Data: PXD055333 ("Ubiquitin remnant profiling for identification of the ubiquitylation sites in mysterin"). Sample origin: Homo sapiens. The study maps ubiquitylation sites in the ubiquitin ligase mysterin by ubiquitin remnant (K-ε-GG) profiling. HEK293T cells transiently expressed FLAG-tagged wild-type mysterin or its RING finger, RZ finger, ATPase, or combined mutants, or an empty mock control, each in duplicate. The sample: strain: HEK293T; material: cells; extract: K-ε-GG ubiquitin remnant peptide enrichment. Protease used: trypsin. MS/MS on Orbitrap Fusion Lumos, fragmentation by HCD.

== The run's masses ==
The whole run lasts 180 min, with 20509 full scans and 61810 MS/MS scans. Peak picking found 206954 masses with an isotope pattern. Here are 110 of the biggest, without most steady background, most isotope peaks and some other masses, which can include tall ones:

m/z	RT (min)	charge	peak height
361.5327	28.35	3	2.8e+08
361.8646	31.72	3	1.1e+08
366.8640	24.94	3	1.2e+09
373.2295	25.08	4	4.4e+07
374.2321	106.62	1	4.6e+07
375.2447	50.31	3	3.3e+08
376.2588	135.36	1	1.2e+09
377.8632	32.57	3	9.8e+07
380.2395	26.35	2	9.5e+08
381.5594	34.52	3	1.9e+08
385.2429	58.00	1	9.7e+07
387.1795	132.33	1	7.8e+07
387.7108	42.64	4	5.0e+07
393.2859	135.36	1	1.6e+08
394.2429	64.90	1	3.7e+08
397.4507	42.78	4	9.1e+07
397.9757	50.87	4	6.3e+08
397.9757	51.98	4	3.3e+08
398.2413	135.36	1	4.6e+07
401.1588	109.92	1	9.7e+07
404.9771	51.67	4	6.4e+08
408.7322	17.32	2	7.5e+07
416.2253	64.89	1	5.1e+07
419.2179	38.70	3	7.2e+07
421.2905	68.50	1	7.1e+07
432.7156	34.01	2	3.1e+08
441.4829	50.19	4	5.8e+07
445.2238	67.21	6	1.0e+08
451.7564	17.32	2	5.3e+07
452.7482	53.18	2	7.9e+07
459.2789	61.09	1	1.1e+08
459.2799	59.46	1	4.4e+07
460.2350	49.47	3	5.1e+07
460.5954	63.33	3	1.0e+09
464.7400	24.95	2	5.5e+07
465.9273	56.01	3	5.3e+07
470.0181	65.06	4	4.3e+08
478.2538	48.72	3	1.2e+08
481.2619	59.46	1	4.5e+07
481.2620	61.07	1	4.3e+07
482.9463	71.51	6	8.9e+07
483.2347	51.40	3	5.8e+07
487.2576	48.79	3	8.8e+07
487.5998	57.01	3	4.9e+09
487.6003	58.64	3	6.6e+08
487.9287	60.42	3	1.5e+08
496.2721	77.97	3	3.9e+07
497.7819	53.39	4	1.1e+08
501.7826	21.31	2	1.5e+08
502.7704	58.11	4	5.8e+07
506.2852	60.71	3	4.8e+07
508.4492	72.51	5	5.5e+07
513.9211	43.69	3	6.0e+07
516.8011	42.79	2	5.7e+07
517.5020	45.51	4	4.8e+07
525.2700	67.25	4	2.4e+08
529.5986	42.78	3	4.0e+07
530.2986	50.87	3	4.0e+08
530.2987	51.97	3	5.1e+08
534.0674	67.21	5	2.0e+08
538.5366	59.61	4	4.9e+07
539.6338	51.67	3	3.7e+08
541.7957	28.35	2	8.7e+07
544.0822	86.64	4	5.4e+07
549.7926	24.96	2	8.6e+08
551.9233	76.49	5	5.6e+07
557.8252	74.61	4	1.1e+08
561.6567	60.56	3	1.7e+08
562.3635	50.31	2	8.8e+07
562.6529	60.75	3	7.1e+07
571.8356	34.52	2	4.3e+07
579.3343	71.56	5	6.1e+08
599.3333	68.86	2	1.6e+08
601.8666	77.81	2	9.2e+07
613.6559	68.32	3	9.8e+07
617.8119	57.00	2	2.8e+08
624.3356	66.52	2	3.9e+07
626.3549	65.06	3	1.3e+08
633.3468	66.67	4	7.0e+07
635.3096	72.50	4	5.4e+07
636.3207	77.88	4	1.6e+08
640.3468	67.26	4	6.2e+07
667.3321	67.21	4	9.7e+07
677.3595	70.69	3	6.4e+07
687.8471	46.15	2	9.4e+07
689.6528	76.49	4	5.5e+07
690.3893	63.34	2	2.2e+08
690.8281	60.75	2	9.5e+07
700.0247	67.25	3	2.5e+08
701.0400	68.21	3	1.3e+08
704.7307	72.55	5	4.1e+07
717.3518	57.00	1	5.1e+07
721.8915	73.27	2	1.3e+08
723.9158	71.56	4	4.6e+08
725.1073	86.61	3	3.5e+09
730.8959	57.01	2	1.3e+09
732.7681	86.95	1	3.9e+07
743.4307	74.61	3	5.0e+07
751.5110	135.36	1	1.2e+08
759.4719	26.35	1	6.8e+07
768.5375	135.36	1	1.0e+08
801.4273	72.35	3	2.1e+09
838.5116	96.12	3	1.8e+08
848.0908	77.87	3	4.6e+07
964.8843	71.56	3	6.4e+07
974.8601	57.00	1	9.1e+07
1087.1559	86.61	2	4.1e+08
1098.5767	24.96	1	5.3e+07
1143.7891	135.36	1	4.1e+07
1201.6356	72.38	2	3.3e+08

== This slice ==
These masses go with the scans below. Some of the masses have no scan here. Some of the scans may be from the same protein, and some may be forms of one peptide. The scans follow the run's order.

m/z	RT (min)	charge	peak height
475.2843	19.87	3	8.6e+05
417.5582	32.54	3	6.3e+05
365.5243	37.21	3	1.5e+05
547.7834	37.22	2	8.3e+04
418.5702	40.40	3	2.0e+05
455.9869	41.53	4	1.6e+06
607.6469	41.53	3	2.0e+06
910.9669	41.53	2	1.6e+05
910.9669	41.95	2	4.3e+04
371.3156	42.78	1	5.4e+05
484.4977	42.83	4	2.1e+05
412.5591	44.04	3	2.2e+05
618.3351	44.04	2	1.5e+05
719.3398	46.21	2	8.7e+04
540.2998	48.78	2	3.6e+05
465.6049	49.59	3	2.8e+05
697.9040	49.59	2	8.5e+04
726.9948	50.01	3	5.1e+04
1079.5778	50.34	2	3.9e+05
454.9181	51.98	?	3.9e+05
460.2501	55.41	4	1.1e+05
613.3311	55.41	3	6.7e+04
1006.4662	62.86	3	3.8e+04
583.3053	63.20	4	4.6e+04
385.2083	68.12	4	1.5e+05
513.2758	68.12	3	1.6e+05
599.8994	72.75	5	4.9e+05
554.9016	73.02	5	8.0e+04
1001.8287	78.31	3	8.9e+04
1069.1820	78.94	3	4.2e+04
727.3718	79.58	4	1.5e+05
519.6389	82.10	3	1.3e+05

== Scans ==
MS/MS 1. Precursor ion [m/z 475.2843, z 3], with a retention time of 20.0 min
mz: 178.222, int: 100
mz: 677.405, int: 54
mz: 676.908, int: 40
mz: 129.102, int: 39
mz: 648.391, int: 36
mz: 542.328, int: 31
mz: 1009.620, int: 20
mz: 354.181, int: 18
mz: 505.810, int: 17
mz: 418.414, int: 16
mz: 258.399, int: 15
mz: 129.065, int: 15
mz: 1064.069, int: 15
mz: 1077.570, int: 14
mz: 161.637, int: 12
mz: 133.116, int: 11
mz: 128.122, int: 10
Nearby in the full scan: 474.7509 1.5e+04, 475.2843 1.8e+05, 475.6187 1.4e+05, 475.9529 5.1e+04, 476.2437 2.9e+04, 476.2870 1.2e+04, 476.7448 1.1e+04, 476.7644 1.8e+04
Marked peaks: 542.33 [y_6], 1009.62 [y_9 +PKK(+114.04)], 648.39 [y_12++ +GTK], 676.91 [y_13++ +G], 129.07 [b_2 +AG], 129.10 [y_1-H2O], 677.41 [y_13++ iso1]
Match: AGGTKPKK(+114.04)PVGAAK
Chance of being right: 60%
Not ruled out: AGGTKPK(+114.04)KPVGAAK - 30%
The doubt is over which residue is modified.

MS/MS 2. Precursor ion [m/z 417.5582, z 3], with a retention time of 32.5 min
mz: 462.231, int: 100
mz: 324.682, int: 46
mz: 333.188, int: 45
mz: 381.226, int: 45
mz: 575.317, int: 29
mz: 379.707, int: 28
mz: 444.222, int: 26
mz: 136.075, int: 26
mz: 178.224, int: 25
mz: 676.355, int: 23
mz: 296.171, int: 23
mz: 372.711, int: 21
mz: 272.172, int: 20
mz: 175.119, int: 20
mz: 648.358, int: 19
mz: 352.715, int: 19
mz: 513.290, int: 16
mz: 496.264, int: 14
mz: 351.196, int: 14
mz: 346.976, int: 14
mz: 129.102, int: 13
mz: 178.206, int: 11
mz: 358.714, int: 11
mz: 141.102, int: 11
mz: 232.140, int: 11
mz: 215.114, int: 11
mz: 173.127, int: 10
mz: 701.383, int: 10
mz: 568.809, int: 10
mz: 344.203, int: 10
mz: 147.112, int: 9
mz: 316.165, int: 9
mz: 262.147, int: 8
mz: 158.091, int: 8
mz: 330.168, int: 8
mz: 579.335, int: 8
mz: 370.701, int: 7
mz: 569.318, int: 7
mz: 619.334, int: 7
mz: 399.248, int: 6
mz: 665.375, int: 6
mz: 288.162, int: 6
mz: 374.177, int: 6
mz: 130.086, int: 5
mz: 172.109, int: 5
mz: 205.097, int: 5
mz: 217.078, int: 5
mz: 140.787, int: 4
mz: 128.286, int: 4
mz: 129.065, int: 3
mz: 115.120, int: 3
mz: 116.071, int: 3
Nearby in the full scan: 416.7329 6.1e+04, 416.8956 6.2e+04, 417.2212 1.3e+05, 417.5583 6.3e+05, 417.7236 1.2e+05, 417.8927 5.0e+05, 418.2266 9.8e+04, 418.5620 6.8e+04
Marked peaks: 175.12 [y_1 +R], 232.14 [y_2 +G], 333.19 [y_3 +T], 462.23 [y_4 +E], 575.32 [y_5 +L], 288.16 [y_5++], 399.25 [b_2 +RK(+114.04)], 513.29 [b_3 +N], 676.36 [b_4 +Y], 158.09 [y_1-NH3], 215.11 [y_2-NH3], 316.17 [y_3-NH3], 444.22 [y_4-H2O], 496.26 [b_3-NH3], 330.17 [b_4-NH3++], 648.36 [a_4], 136.08 [imm. Y]
Match: RK(+114.04)NYLETGR
Chance of being right: 99%
Not ruled out: none close

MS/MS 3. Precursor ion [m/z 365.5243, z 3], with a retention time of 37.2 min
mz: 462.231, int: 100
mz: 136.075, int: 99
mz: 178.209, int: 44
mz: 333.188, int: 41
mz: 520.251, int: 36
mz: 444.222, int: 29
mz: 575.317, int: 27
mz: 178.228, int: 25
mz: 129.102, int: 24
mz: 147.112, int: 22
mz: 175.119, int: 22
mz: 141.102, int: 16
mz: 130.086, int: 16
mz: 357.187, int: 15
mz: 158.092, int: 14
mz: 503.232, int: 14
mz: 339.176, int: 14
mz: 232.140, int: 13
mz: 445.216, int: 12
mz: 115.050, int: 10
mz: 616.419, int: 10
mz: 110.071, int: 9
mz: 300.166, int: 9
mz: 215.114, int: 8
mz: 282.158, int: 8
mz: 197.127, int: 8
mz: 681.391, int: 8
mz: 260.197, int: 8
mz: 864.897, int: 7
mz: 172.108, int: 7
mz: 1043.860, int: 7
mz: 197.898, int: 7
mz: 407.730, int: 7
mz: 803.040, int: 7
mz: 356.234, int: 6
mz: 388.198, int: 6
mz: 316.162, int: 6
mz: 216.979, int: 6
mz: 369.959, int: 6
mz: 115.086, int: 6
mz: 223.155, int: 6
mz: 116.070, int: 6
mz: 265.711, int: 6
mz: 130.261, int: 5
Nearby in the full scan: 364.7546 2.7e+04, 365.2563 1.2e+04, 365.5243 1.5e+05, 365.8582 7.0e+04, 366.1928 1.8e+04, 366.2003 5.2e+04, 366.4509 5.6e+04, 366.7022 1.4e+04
Compared with scan 2, this peptide measures about 156.10 Da lighter. Shared peaks include that scan's y_1, y_2, y_3, y_4 and y_5. Shifted by that mass: that scan's b_3 to 357.19 (b_2 here), b_4 to 520.25 (b_3 here).
Marked peaks: 175.12 [y_1 +R], 232.14 [y_2 +G], 333.19 [y_3 +T], 462.23 [y_4 +E], 575.32 [y_5 +L], 357.19 [b_2 +K(+114.04)N], 520.25 [b_3 +Y], 158.09 [y_1-NH3], 215.11 [y_2-NH3], 316.16 [y_3-NH3], 444.22 [y_4-H2O], 339.18 [b_2-H2O], 136.08 [imm. Y]
Match: K(+114.04)NYLETGR
Chance of being right: 99%
Not ruled out: none close

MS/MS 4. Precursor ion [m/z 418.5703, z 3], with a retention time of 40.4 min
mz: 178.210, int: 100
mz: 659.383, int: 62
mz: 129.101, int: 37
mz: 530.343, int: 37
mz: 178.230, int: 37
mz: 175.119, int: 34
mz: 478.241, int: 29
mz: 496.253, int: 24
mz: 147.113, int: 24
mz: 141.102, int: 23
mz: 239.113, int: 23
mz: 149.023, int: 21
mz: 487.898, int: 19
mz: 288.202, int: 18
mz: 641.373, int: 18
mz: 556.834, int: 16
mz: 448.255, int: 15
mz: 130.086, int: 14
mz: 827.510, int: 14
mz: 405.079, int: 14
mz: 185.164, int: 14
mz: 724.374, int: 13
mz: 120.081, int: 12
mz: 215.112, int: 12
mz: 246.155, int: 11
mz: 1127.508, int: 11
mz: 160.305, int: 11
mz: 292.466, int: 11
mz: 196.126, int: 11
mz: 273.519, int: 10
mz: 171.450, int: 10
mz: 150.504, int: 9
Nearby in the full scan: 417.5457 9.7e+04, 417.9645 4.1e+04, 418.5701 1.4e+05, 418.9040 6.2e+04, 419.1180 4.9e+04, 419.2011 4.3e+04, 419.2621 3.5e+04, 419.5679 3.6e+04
Marked peaks: 175.12 [y_1 +R], 288.20 [y_2 +L], 530.34 [y_3 +K(+114.04)], 659.38 [y_4 +E], 239.11 [b_2 +HT], 496.25 [b_5 +LGS], 724.37 [b_7 +VE], 641.37 [y_4-H2O], 478.24 [b_5-H2O]
Match: HTLGSVEK(+114.04)LR
Chance of being right: 99%
Not ruled out: none close

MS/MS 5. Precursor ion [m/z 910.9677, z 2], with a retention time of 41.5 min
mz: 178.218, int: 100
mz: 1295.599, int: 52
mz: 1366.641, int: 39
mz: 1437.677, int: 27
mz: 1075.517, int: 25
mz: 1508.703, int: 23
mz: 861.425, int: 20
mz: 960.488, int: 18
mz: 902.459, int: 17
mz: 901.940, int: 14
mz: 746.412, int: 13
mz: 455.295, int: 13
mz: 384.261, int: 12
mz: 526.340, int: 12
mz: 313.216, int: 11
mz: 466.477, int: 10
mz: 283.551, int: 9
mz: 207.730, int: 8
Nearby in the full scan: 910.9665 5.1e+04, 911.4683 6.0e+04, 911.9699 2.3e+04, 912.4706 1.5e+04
Marked peaks: 861.43 [y_6], 960.49 [y_7 +V], 1075.52 [y_8 +D], 1295.60 [y_10 +GY], 1366.64 [y_11 +A], 1437.68 [y_12 +A], 1508.70 [y_13 +A], 384.26 [b_4], 455.30 [b_5 +A], 526.34 [b_6 +A], 746.41 [b_8 +GY], 902.46 [prec-NH3++]
Match: KALAAAGYDVEK(+114.04)NNSR
Chance of being right: 90%
Not ruled out: none close

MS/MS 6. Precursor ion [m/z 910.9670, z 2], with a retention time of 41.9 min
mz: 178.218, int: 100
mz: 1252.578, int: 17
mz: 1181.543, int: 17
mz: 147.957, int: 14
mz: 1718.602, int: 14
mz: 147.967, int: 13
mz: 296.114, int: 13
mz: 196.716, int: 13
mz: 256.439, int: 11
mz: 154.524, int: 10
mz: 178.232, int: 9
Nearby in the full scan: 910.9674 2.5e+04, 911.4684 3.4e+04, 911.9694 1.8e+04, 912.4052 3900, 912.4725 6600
Marked peaks: 1181.54 [y_10], 1252.58 [y_11 +A]
Match: K(+114.04)ALAAAGYDVEKNNSR
Chance of being right: 60%
Not ruled out: none close

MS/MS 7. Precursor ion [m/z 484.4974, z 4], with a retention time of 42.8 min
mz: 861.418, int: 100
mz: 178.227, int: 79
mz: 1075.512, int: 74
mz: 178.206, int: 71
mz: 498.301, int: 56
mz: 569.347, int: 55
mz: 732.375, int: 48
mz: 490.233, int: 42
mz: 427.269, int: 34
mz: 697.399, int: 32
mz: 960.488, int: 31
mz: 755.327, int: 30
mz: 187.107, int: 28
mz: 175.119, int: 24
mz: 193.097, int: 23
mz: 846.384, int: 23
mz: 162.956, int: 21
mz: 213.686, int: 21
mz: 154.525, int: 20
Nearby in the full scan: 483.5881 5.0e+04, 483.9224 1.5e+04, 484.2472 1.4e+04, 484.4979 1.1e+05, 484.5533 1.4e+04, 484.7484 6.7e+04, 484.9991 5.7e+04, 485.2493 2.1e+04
Relative to scan 5, this peptide measures about 114.04 Da heavier. The peaks in common include scan 5's y_6, y_7 and y_8. Shifted by that mass: scan 5's b_4 to 498.30, b_5 to 569.35.
Marked peaks: 175.12 [y_1 +R], 490.23 [y_4 +NNS], 732.38 [y_5 +K(+114.04)], 861.42 [y_6 +E], 960.49 [y_7 +V], 1075.51 [y_8 +D], 427.27 [b_3 +K(+114.04)AL], 498.30 [b_4 +A], 569.35 [b_5 +A], 697.40 [b_7 +AG]
Match: K(+114.04)ALAAAGYDVEK(+114.04)NNSR
Chance of being right: 85%
Not ruled out: none close

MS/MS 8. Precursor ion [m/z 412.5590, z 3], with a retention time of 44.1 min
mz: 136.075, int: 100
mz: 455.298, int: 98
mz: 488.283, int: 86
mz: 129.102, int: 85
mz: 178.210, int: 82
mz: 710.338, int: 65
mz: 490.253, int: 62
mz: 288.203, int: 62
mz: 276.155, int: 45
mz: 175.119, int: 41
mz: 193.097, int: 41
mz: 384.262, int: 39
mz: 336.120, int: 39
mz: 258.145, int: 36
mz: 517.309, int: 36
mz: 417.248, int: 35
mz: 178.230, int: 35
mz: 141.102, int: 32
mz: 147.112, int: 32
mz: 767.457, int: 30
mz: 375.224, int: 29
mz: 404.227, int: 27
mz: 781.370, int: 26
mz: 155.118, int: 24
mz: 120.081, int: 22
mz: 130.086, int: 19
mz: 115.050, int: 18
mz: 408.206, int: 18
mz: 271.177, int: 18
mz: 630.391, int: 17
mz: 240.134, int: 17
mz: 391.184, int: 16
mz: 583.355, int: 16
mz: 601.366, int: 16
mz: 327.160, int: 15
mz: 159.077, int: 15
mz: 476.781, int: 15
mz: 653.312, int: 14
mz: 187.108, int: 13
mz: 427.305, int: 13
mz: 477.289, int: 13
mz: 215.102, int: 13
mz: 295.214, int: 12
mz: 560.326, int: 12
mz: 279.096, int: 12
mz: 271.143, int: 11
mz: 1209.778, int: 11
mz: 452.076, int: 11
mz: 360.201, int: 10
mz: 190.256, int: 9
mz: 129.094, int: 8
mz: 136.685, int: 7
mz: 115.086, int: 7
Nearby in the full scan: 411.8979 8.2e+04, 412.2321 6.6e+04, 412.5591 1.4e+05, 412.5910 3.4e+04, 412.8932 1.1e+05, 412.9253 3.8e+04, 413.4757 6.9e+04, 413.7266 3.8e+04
Relative to scan 5, the neutral mass is about 585.27 Da lighter. The peaks in common include scan 5's b_4 and b_5. Moved by the same mass: that scan's y_6 to 276.16 (y_2 here), y_7 to 375.22 (y_3 here), y_8 to 490.25 (y_4 here), y_10 to 710.34 (y_6 here), y_11 to 781.37 (y_7 here).
Marked peaks: 147.11 [y_1 +K], 276.16 [y_2 +E], 375.22 [y_3 +V], 490.25 [y_4 +D], 653.31 [y_5 +Y], 327.16 [y_5++], 710.34 [y_6 +G], 781.37 [y_7 +A], 391.18 [y_7++], 384.26 [b_4], 455.30 [b_5 +A], 583.36 [b_7 +AG], 129.10 [y_1-H2O], 130.09 [y_1-NH3], 258.15 [y_2-H2O], 295.21 [b_3-H2O], 427.31 [a_5], 336.12 [GYD internal], 136.08 [imm. Y]
Match: KALAAAGYDVEK
Chance of being right: 99%
Not ruled out: none close

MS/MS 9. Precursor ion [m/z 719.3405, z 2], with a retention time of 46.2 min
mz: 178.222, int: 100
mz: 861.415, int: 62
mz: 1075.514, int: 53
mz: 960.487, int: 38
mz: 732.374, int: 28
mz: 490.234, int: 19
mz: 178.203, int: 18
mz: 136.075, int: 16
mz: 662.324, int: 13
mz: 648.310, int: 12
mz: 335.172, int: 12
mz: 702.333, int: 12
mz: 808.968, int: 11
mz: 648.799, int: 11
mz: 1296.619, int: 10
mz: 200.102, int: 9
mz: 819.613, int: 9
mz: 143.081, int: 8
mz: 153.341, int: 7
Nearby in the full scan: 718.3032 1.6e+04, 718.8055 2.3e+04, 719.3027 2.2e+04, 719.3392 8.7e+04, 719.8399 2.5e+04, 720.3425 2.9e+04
Against scan 5, this peptide measures about 383.25 Da lighter. Recurring here: that scan's y_6, y_7 and y_8. Shifted by that mass: that scan's b_6 to 143.08 (b_2 here).
Marked peaks: 490.23 [y_4], 732.37 [y_5 +K(+114.04)], 861.42 [y_6 +E], 960.49 [y_7 +V], 1075.51 [y_8 +D], 648.31 [y_10++ +GY], 143.08 [b_2 +AA], 200.10 [b_3 +G], 136.08 [imm. Y]
Match: AAGYDVEK(+114.04)NNSR
Chance of being right: 99%
Not ruled out: none close

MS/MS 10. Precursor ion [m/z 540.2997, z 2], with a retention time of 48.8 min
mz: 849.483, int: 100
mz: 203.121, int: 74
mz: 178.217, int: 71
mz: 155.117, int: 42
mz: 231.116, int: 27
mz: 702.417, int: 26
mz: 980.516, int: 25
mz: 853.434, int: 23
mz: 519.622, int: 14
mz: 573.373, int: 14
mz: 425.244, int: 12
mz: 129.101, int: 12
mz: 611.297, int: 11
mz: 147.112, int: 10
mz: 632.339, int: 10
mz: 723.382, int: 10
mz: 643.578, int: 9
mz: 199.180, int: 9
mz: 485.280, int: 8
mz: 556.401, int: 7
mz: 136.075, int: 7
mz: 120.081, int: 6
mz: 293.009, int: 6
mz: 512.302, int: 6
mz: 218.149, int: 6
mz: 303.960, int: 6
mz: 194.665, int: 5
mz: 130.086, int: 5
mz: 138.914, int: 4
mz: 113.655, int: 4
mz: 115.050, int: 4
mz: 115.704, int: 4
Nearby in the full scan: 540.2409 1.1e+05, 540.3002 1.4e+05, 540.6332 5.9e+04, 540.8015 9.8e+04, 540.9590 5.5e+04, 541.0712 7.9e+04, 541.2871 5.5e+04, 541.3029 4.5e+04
Marked peaks: 147.11 [y_1 +K], 218.15 [y_2 +A], 573.37 [y_4 +K(+114.04)I], 702.42 [y_5 +E], 849.48 [y_6 +F], 425.24 [y_6++], 980.52 [y_7 +M], 231.12 [b_2 +VM], 129.10 [y_1-H2O], 130.09 [y_1-NH3], 203.12 [a_2], 632.34 [FEK(+114.04)I internal], 120.08 [imm. F]
Match: VMFEK(+114.04)IAK
Chance of being right: 99%
Not ruled out: none close

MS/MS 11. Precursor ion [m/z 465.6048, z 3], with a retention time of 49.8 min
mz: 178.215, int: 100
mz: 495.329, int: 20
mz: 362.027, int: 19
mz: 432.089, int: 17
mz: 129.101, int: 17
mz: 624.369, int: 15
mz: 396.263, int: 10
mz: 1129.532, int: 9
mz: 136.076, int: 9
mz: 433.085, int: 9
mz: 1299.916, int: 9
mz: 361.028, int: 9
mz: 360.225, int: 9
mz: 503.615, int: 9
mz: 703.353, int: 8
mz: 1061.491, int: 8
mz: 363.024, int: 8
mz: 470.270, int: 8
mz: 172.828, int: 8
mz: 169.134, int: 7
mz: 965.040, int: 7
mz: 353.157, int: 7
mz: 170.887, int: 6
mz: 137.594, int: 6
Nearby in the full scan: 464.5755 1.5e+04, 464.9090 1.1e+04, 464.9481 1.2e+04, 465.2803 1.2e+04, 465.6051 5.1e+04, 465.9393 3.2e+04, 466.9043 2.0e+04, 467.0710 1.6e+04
Marked peaks: 360.23 [y_2 +K(+114.04)V], 396.26 [b_4], 495.33 [b_5 +V], 624.37 [b_6 +E], 470.27 [y_3-H2O]
Match: KAVPVESPVQK(+114.04)V
Chance of being right: 90%
Not ruled out: none close

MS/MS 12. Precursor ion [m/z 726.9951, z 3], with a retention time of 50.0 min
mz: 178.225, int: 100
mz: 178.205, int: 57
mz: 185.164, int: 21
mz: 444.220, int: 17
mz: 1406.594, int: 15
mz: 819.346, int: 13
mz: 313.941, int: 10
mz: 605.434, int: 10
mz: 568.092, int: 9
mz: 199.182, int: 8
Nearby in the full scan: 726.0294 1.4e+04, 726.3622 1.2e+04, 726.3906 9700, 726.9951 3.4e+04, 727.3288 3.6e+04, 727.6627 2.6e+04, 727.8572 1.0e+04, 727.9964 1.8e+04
Marked peaks: 444.22 [y_4], 819.35 [y_7 +NTC(+57.02)], 1406.59 [y_11], 185.16 [a_2]
Match: VLEAC(+57.02)SIAC(+57.02)NK(+114.04)NTC(+57.02)PGDR
Chance of being right: 60%
Not ruled out: none close

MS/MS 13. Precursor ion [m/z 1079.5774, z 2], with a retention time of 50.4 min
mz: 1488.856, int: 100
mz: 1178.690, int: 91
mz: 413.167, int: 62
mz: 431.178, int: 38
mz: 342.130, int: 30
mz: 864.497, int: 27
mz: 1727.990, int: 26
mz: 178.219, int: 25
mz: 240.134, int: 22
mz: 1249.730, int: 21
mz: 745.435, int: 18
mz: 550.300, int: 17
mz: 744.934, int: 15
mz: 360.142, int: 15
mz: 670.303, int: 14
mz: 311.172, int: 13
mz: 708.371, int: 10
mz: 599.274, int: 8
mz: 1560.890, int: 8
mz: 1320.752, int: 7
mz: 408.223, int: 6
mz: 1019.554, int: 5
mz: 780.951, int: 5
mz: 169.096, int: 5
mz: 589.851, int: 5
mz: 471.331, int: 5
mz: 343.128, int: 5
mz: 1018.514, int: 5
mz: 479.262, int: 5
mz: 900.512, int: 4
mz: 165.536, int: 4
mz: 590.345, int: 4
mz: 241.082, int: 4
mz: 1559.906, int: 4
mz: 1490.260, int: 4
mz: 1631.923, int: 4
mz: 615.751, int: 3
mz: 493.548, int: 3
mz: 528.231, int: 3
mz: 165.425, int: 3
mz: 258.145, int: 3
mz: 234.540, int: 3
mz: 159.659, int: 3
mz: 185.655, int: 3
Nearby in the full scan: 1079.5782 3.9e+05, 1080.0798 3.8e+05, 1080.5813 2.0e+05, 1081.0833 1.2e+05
Marked peaks: 471.33 [y_4], 1178.69 [y_10], 589.85 [y_10++], 1249.73 [y_11 +A], 1320.75 [y_12 +A], 1488.86 [y_14 +PA], 744.93 [y_14++], 1559.91 [y_15 +A], 1727.99 [y_17 +PA], 864.50 [y_17++], 360.14 [b_3 +(+42.01)-SET], 431.18 [b_4 +A], 528.23 [b_5 +P], 599.27 [b_6 +A], 670.30 [b_7 +A], 241.08 [b_2-H2O], 342.13 [b_3-H2O], 413.17 [b_4-H2O], 169.10 [AP internal], 240.13 [APA internal], 311.17 [APAA internal], 408.22 [PAAPA internal], 479.26 [PAAPAA internal], 708.37 [PPAEK(+114.04)A internal], 745.44 [y_14++ iso1]
Match: (+42.01)-SETAPAAPAAAPPAEK(+114.04)APVKK
Chance of being right: 85%
Not ruled out: none close

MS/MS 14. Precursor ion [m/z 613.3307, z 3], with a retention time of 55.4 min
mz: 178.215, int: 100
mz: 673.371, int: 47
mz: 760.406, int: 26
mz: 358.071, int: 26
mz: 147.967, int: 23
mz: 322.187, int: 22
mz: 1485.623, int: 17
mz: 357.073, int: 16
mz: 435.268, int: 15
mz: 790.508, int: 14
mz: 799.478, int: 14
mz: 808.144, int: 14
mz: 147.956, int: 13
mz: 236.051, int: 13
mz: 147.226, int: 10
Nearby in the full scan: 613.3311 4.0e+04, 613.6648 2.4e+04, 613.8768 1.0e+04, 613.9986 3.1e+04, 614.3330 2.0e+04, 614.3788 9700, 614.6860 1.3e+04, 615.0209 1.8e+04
Marked peaks: 673.37 [y_6], 760.41 [y_7 +S], 322.19 [b_3 +ALH], 435.27 [b_4 +L], 790.51 [b_6 +LK(+114.04)]
Match: ALHLLK(+114.04)AGC(+57.02)SPAVQMK
Chance of being right: 90%
Not ruled out: none close

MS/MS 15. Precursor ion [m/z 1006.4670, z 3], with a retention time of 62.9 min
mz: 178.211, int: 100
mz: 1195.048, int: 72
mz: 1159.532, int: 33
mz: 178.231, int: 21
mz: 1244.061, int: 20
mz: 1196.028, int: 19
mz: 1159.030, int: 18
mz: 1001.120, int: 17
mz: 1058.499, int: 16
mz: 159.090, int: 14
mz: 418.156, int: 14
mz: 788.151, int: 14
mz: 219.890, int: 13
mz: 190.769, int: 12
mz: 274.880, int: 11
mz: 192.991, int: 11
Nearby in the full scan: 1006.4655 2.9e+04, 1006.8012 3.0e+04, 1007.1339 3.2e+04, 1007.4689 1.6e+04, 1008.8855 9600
Marked peaks: 1058.50 [y_10], 1159.53 [y_11 +T], 1159.03 [y_21++], 418.16 [b_3 +WAC(+57.02)], 159.09 [imm. W]
Match: WAC(+57.02)LVAGGSK(+114.04)YSEFTSTTSGTGHNQTR
Chance of being right: 60%
Not ruled out: none close

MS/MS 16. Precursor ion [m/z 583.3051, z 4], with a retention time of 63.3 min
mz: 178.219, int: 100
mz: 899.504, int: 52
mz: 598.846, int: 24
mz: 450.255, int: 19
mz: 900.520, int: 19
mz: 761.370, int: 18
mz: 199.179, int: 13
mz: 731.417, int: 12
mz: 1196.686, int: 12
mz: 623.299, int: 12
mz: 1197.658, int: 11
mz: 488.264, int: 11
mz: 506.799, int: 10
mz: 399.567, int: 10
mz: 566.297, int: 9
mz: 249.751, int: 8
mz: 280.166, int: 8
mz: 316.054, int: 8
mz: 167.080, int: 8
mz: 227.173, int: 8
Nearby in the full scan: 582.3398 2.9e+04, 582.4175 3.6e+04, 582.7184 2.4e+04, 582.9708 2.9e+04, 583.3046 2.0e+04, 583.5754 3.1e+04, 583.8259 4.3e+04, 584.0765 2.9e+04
Marked peaks: no ion series assigned
Match: unidentified

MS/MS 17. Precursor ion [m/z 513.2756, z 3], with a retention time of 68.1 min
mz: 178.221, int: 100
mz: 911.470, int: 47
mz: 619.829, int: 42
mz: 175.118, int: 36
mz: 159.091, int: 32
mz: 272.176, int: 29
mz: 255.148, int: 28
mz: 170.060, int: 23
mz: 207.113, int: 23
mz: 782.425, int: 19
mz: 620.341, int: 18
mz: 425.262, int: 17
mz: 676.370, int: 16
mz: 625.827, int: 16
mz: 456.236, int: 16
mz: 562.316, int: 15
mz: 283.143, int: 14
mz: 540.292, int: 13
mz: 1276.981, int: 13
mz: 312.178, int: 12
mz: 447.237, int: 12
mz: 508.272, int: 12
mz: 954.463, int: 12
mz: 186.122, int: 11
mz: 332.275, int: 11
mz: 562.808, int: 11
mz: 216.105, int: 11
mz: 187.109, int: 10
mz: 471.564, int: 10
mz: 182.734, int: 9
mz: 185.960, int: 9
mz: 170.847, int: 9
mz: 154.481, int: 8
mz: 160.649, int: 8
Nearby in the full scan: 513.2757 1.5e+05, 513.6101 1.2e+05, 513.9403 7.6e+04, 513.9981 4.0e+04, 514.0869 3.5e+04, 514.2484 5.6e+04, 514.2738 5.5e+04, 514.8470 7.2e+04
Marked peaks: 175.12 [y_1 +R], 312.18 [y_2 +H], 425.26 [y_3 +L], 540.29 [y_4 +D], 782.43 [y_5 +K(+114.04)], 911.47 [y_6 +E], 456.24 [y_6++], 562.32 [y_8++ +VI], 619.83 [y_9++ +D], 676.37 [y_10++ +L], 447.24 [y_6-H2O++], 272.18 [a_2], 159.09 [imm. W]
Match: WLDVIEK(+114.04)DLHR
Chance of being right: 99%
Not ruled out: none close

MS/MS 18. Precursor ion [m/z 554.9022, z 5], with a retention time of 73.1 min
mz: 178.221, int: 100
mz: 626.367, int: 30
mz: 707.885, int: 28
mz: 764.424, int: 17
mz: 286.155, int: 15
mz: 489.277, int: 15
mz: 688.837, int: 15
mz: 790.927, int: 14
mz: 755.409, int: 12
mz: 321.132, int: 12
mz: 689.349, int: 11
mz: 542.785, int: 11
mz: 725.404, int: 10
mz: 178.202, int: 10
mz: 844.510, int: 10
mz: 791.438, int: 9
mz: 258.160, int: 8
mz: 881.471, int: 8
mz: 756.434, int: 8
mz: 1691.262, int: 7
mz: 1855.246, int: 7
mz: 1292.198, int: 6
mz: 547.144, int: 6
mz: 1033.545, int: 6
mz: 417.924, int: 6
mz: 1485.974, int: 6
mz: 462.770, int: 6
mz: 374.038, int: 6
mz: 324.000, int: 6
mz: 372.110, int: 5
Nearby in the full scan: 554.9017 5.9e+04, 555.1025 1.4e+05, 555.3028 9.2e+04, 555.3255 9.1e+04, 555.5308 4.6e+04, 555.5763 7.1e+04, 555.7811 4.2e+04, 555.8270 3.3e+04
Marked peaks: 489.28 [y_5], 844.51 [y_7 +LK(+114.04)], 707.89 [y_12++], 764.42 [y_13++ +L], 286.16 [b_2 +VW], 881.47 [b_8], 755.41 [y_13-H2O++], 258.16 [a_2]
Match: VWIKPGAEQSFLYGNHVLK(+114.04)SGLGR
Chance of being right: 90%
Not ruled out: none close

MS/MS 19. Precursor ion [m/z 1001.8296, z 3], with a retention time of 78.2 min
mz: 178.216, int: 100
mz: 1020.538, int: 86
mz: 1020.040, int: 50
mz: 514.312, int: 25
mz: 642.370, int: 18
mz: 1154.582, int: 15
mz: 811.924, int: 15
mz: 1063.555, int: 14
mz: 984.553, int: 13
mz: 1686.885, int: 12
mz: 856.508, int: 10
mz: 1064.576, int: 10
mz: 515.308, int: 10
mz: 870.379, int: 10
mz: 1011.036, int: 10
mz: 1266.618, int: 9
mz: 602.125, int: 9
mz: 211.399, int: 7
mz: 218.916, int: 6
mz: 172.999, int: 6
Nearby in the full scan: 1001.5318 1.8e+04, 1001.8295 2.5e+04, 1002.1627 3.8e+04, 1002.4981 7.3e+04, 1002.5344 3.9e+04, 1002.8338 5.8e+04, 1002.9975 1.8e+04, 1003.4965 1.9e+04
Marked peaks: 514.31 [y_3 +PK(+114.04)R], 642.37 [y_4 +Q], 856.51 [y_6 +TI], 984.55 [y_7 +Q], 1686.89 [y_14], 1020.04 [y_18++], 1063.56 [y_19++ +S], 1011.04 [y_18-H2O++], 1020.54 [y_18++ iso1]
Match: NASGQSWFSPPASPFGQSSVQTIQPK(+114.04)R
Chance of being right: 90%
Not ruled out: none close

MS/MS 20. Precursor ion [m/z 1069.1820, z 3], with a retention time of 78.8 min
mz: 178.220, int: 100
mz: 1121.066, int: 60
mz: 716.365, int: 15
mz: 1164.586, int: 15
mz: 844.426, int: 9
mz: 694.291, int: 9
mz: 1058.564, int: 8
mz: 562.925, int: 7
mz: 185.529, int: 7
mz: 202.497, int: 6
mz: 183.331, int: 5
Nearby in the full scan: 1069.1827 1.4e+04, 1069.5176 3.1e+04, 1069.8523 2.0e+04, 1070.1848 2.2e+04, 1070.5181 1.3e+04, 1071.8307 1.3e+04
Against scan 19, the neutral mass is about 202.06 Da heavier. Shifted by that mass, divided by the ion's charge: that scan's y_3 to 716.37 (y_5 here), y_4 to 844.43 (y_6 here), y_6 to 1058.56 (y_8 here), y_18++ to 1121.07 (y_20++ here), y_19++ to 1164.59 (y_21++ here).
Marked peaks: 716.37 [y_5], 844.43 [y_6 +Q], 1058.56 [y_8 +TI], 1121.07 [y_20++], 1164.59 [y_21++ +S]
Match: NASGQSWFSPPASPFGQSSVQTIQPK(+114.04)RDS
Chance of being right: 60%
Not ruled out: none close

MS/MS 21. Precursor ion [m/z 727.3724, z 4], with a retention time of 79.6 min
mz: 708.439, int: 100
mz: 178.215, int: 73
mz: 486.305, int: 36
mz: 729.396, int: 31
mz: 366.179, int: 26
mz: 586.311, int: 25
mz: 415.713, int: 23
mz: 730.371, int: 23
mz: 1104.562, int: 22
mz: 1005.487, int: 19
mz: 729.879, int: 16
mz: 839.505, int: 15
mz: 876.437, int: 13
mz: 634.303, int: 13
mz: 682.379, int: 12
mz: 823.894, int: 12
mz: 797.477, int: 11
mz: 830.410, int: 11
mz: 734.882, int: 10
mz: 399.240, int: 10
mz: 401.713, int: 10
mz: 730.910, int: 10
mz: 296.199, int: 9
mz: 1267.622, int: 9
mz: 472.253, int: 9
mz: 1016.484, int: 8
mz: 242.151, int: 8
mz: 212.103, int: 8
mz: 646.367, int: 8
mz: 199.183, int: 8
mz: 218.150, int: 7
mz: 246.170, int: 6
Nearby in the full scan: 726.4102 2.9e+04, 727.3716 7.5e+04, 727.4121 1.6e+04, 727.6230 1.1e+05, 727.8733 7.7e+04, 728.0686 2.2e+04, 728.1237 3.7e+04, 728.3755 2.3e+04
Marked peaks: no ion series assigned
Match: no reliable match

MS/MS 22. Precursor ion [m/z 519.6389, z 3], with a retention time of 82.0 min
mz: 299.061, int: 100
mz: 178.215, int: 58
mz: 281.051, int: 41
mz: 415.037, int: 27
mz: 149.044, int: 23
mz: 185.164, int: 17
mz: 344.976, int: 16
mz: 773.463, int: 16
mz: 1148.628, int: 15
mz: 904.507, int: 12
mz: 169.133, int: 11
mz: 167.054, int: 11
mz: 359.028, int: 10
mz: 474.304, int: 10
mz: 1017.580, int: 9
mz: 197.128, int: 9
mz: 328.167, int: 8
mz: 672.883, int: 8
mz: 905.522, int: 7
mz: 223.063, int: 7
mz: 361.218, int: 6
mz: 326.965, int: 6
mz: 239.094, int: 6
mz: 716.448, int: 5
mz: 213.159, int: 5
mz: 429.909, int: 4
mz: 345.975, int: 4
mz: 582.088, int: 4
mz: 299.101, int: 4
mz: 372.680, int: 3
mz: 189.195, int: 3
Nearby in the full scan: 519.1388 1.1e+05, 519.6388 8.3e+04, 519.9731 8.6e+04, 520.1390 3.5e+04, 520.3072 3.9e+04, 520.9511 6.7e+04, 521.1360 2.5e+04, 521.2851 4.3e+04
Marked peaks: 361.22 [y_3 +VSR], 474.30 [y_4 +L], 716.45 [y_5 +K(+114.04)], 773.46 [y_6 +G], 904.51 [y_7 +M], 1017.58 [y_8 +L], 1148.63 [y_9 +M], 672.88 [y_11++ +PV], 213.16 [b_2 +VI], 185.16 [a_2], 328.17 [PVM internal]
Match: VIPVMLMGK(+114.04)LVSR
Chance of being right: 99%
Not ruled out: none close

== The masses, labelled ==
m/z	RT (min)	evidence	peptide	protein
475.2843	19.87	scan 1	AGGTKPKK(+114.04)PVGAAK (site uncertain)	H1-2
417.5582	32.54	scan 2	RK(+114.04)NYLETGR	SLC35B2
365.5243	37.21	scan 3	K(+114.04)NYLETGR	SLC35B2
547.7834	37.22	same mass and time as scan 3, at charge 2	K(+114.04)NYLETGR	SLC35B2
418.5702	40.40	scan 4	HTLGSVEK(+114.04)LR	TBC1D10B
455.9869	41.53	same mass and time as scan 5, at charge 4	KALAAAGYDVEK(+114.04)NNSR	H1-2 (or a close relative)
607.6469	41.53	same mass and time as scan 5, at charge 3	KALAAAGYDVEK(+114.04)NNSR	H1-2 (or a close relative)
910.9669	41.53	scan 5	KALAAAGYDVEK(+114.04)NNSR	H1-2 (or a close relative)
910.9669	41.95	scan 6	K(+114.04)ALAAAGYDVEKNNSR (uncertain)	H1-2 (or a close relative), if the peptide is right
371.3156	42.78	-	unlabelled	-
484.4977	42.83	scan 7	K(+114.04)ALAAAGYDVEK(+114.04)NNSR	H1-2 (or a close relative)
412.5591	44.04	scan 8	KALAAAGYDVEK	H1-2 (or a close relative)
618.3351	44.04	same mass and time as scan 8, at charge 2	KALAAAGYDVEK	H1-2 (or a close relative)
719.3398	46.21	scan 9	AAGYDVEK(+114.04)NNSR	H1-2 (or a close relative)
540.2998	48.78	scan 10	VMFEK(+114.04)IAK	NIP7
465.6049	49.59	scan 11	KAVPVESPVQK(+114.04)V	SLC35B2
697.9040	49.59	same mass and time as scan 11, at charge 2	KAVPVESPVQK(+114.04)V	SLC35B2
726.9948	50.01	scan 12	VLEAC(+57.02)SIAC(+57.02)NK(+114.04)NTC(+57.02)PGDR (uncertain)	SHMT1, if the peptide is right
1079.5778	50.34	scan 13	(+42.01)-SETAPAAPAAAPPAEK(+114.04)APVKK	H1-2
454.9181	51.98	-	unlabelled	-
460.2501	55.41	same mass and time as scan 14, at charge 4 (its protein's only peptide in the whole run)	ALHLLK(+114.04)AGC(+57.02)SPAVQMK	PIAS1 (rests on one peptide)
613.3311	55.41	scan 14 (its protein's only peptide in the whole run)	ALHLLK(+114.04)AGC(+57.02)SPAVQMK	PIAS1 (rests on one peptide)
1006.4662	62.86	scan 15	WAC(+57.02)LVAGGSK(+114.04)YSEFTSTTSGTGHNQTR (uncertain)	ADGRE5, if the peptide is right
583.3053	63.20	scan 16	unlabelled	-
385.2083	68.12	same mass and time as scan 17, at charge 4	WLDVIEK(+114.04)DLHR	TBC1D10B
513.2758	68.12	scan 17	WLDVIEK(+114.04)DLHR	TBC1D10B
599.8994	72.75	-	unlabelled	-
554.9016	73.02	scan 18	VWIKPGAEQSFLYGNHVLK(+114.04)SGLGR	NIP7
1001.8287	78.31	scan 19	NASGQSWFSPPASPFGQSSVQTIQPK(+114.04)R	NRSN2
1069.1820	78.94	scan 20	NASGQSWFSPPASPFGQSSVQTIQPK(+114.04)RDS (uncertain)	NRSN2, if the peptide is right
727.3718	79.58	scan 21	unlabelled	-
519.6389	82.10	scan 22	VIPVMLMGK(+114.04)LVSR	SLC35B2

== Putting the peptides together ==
- Scans 1, 5, 7, 8, 9 and 13: 5 peptides of Histone H1.2 (H1-2, P16403). These scans cover residues 2-22, 64-79 and 123-136 of its 213 residues. 3 of the peptides could also come from a close relative. Scan 6 may belong here too.
- Scans 2, 3, 11 and 22: 4 peptides of Adenosine 3'-phospho 5'-phosphosulfate transporter 1 (SLC35B2, Q8TB61). These scans cover residues 62-70, 220-232 and 421-432 of its 432 residues.
- Scans 4 and 17: 2 peptides of TBC1 domain family member 10B (TBC1D10B, Q4KMP7). These scans cover residues 399-409 and 562-571 of its 808 residues.
- Scans 10 and 18: 2 peptides of 60S ribosome subunit biogenesis protein NIP7 homolog (NIP7, Q9Y221). These scans cover residues 11-18 and 97-120 of its 180 residues.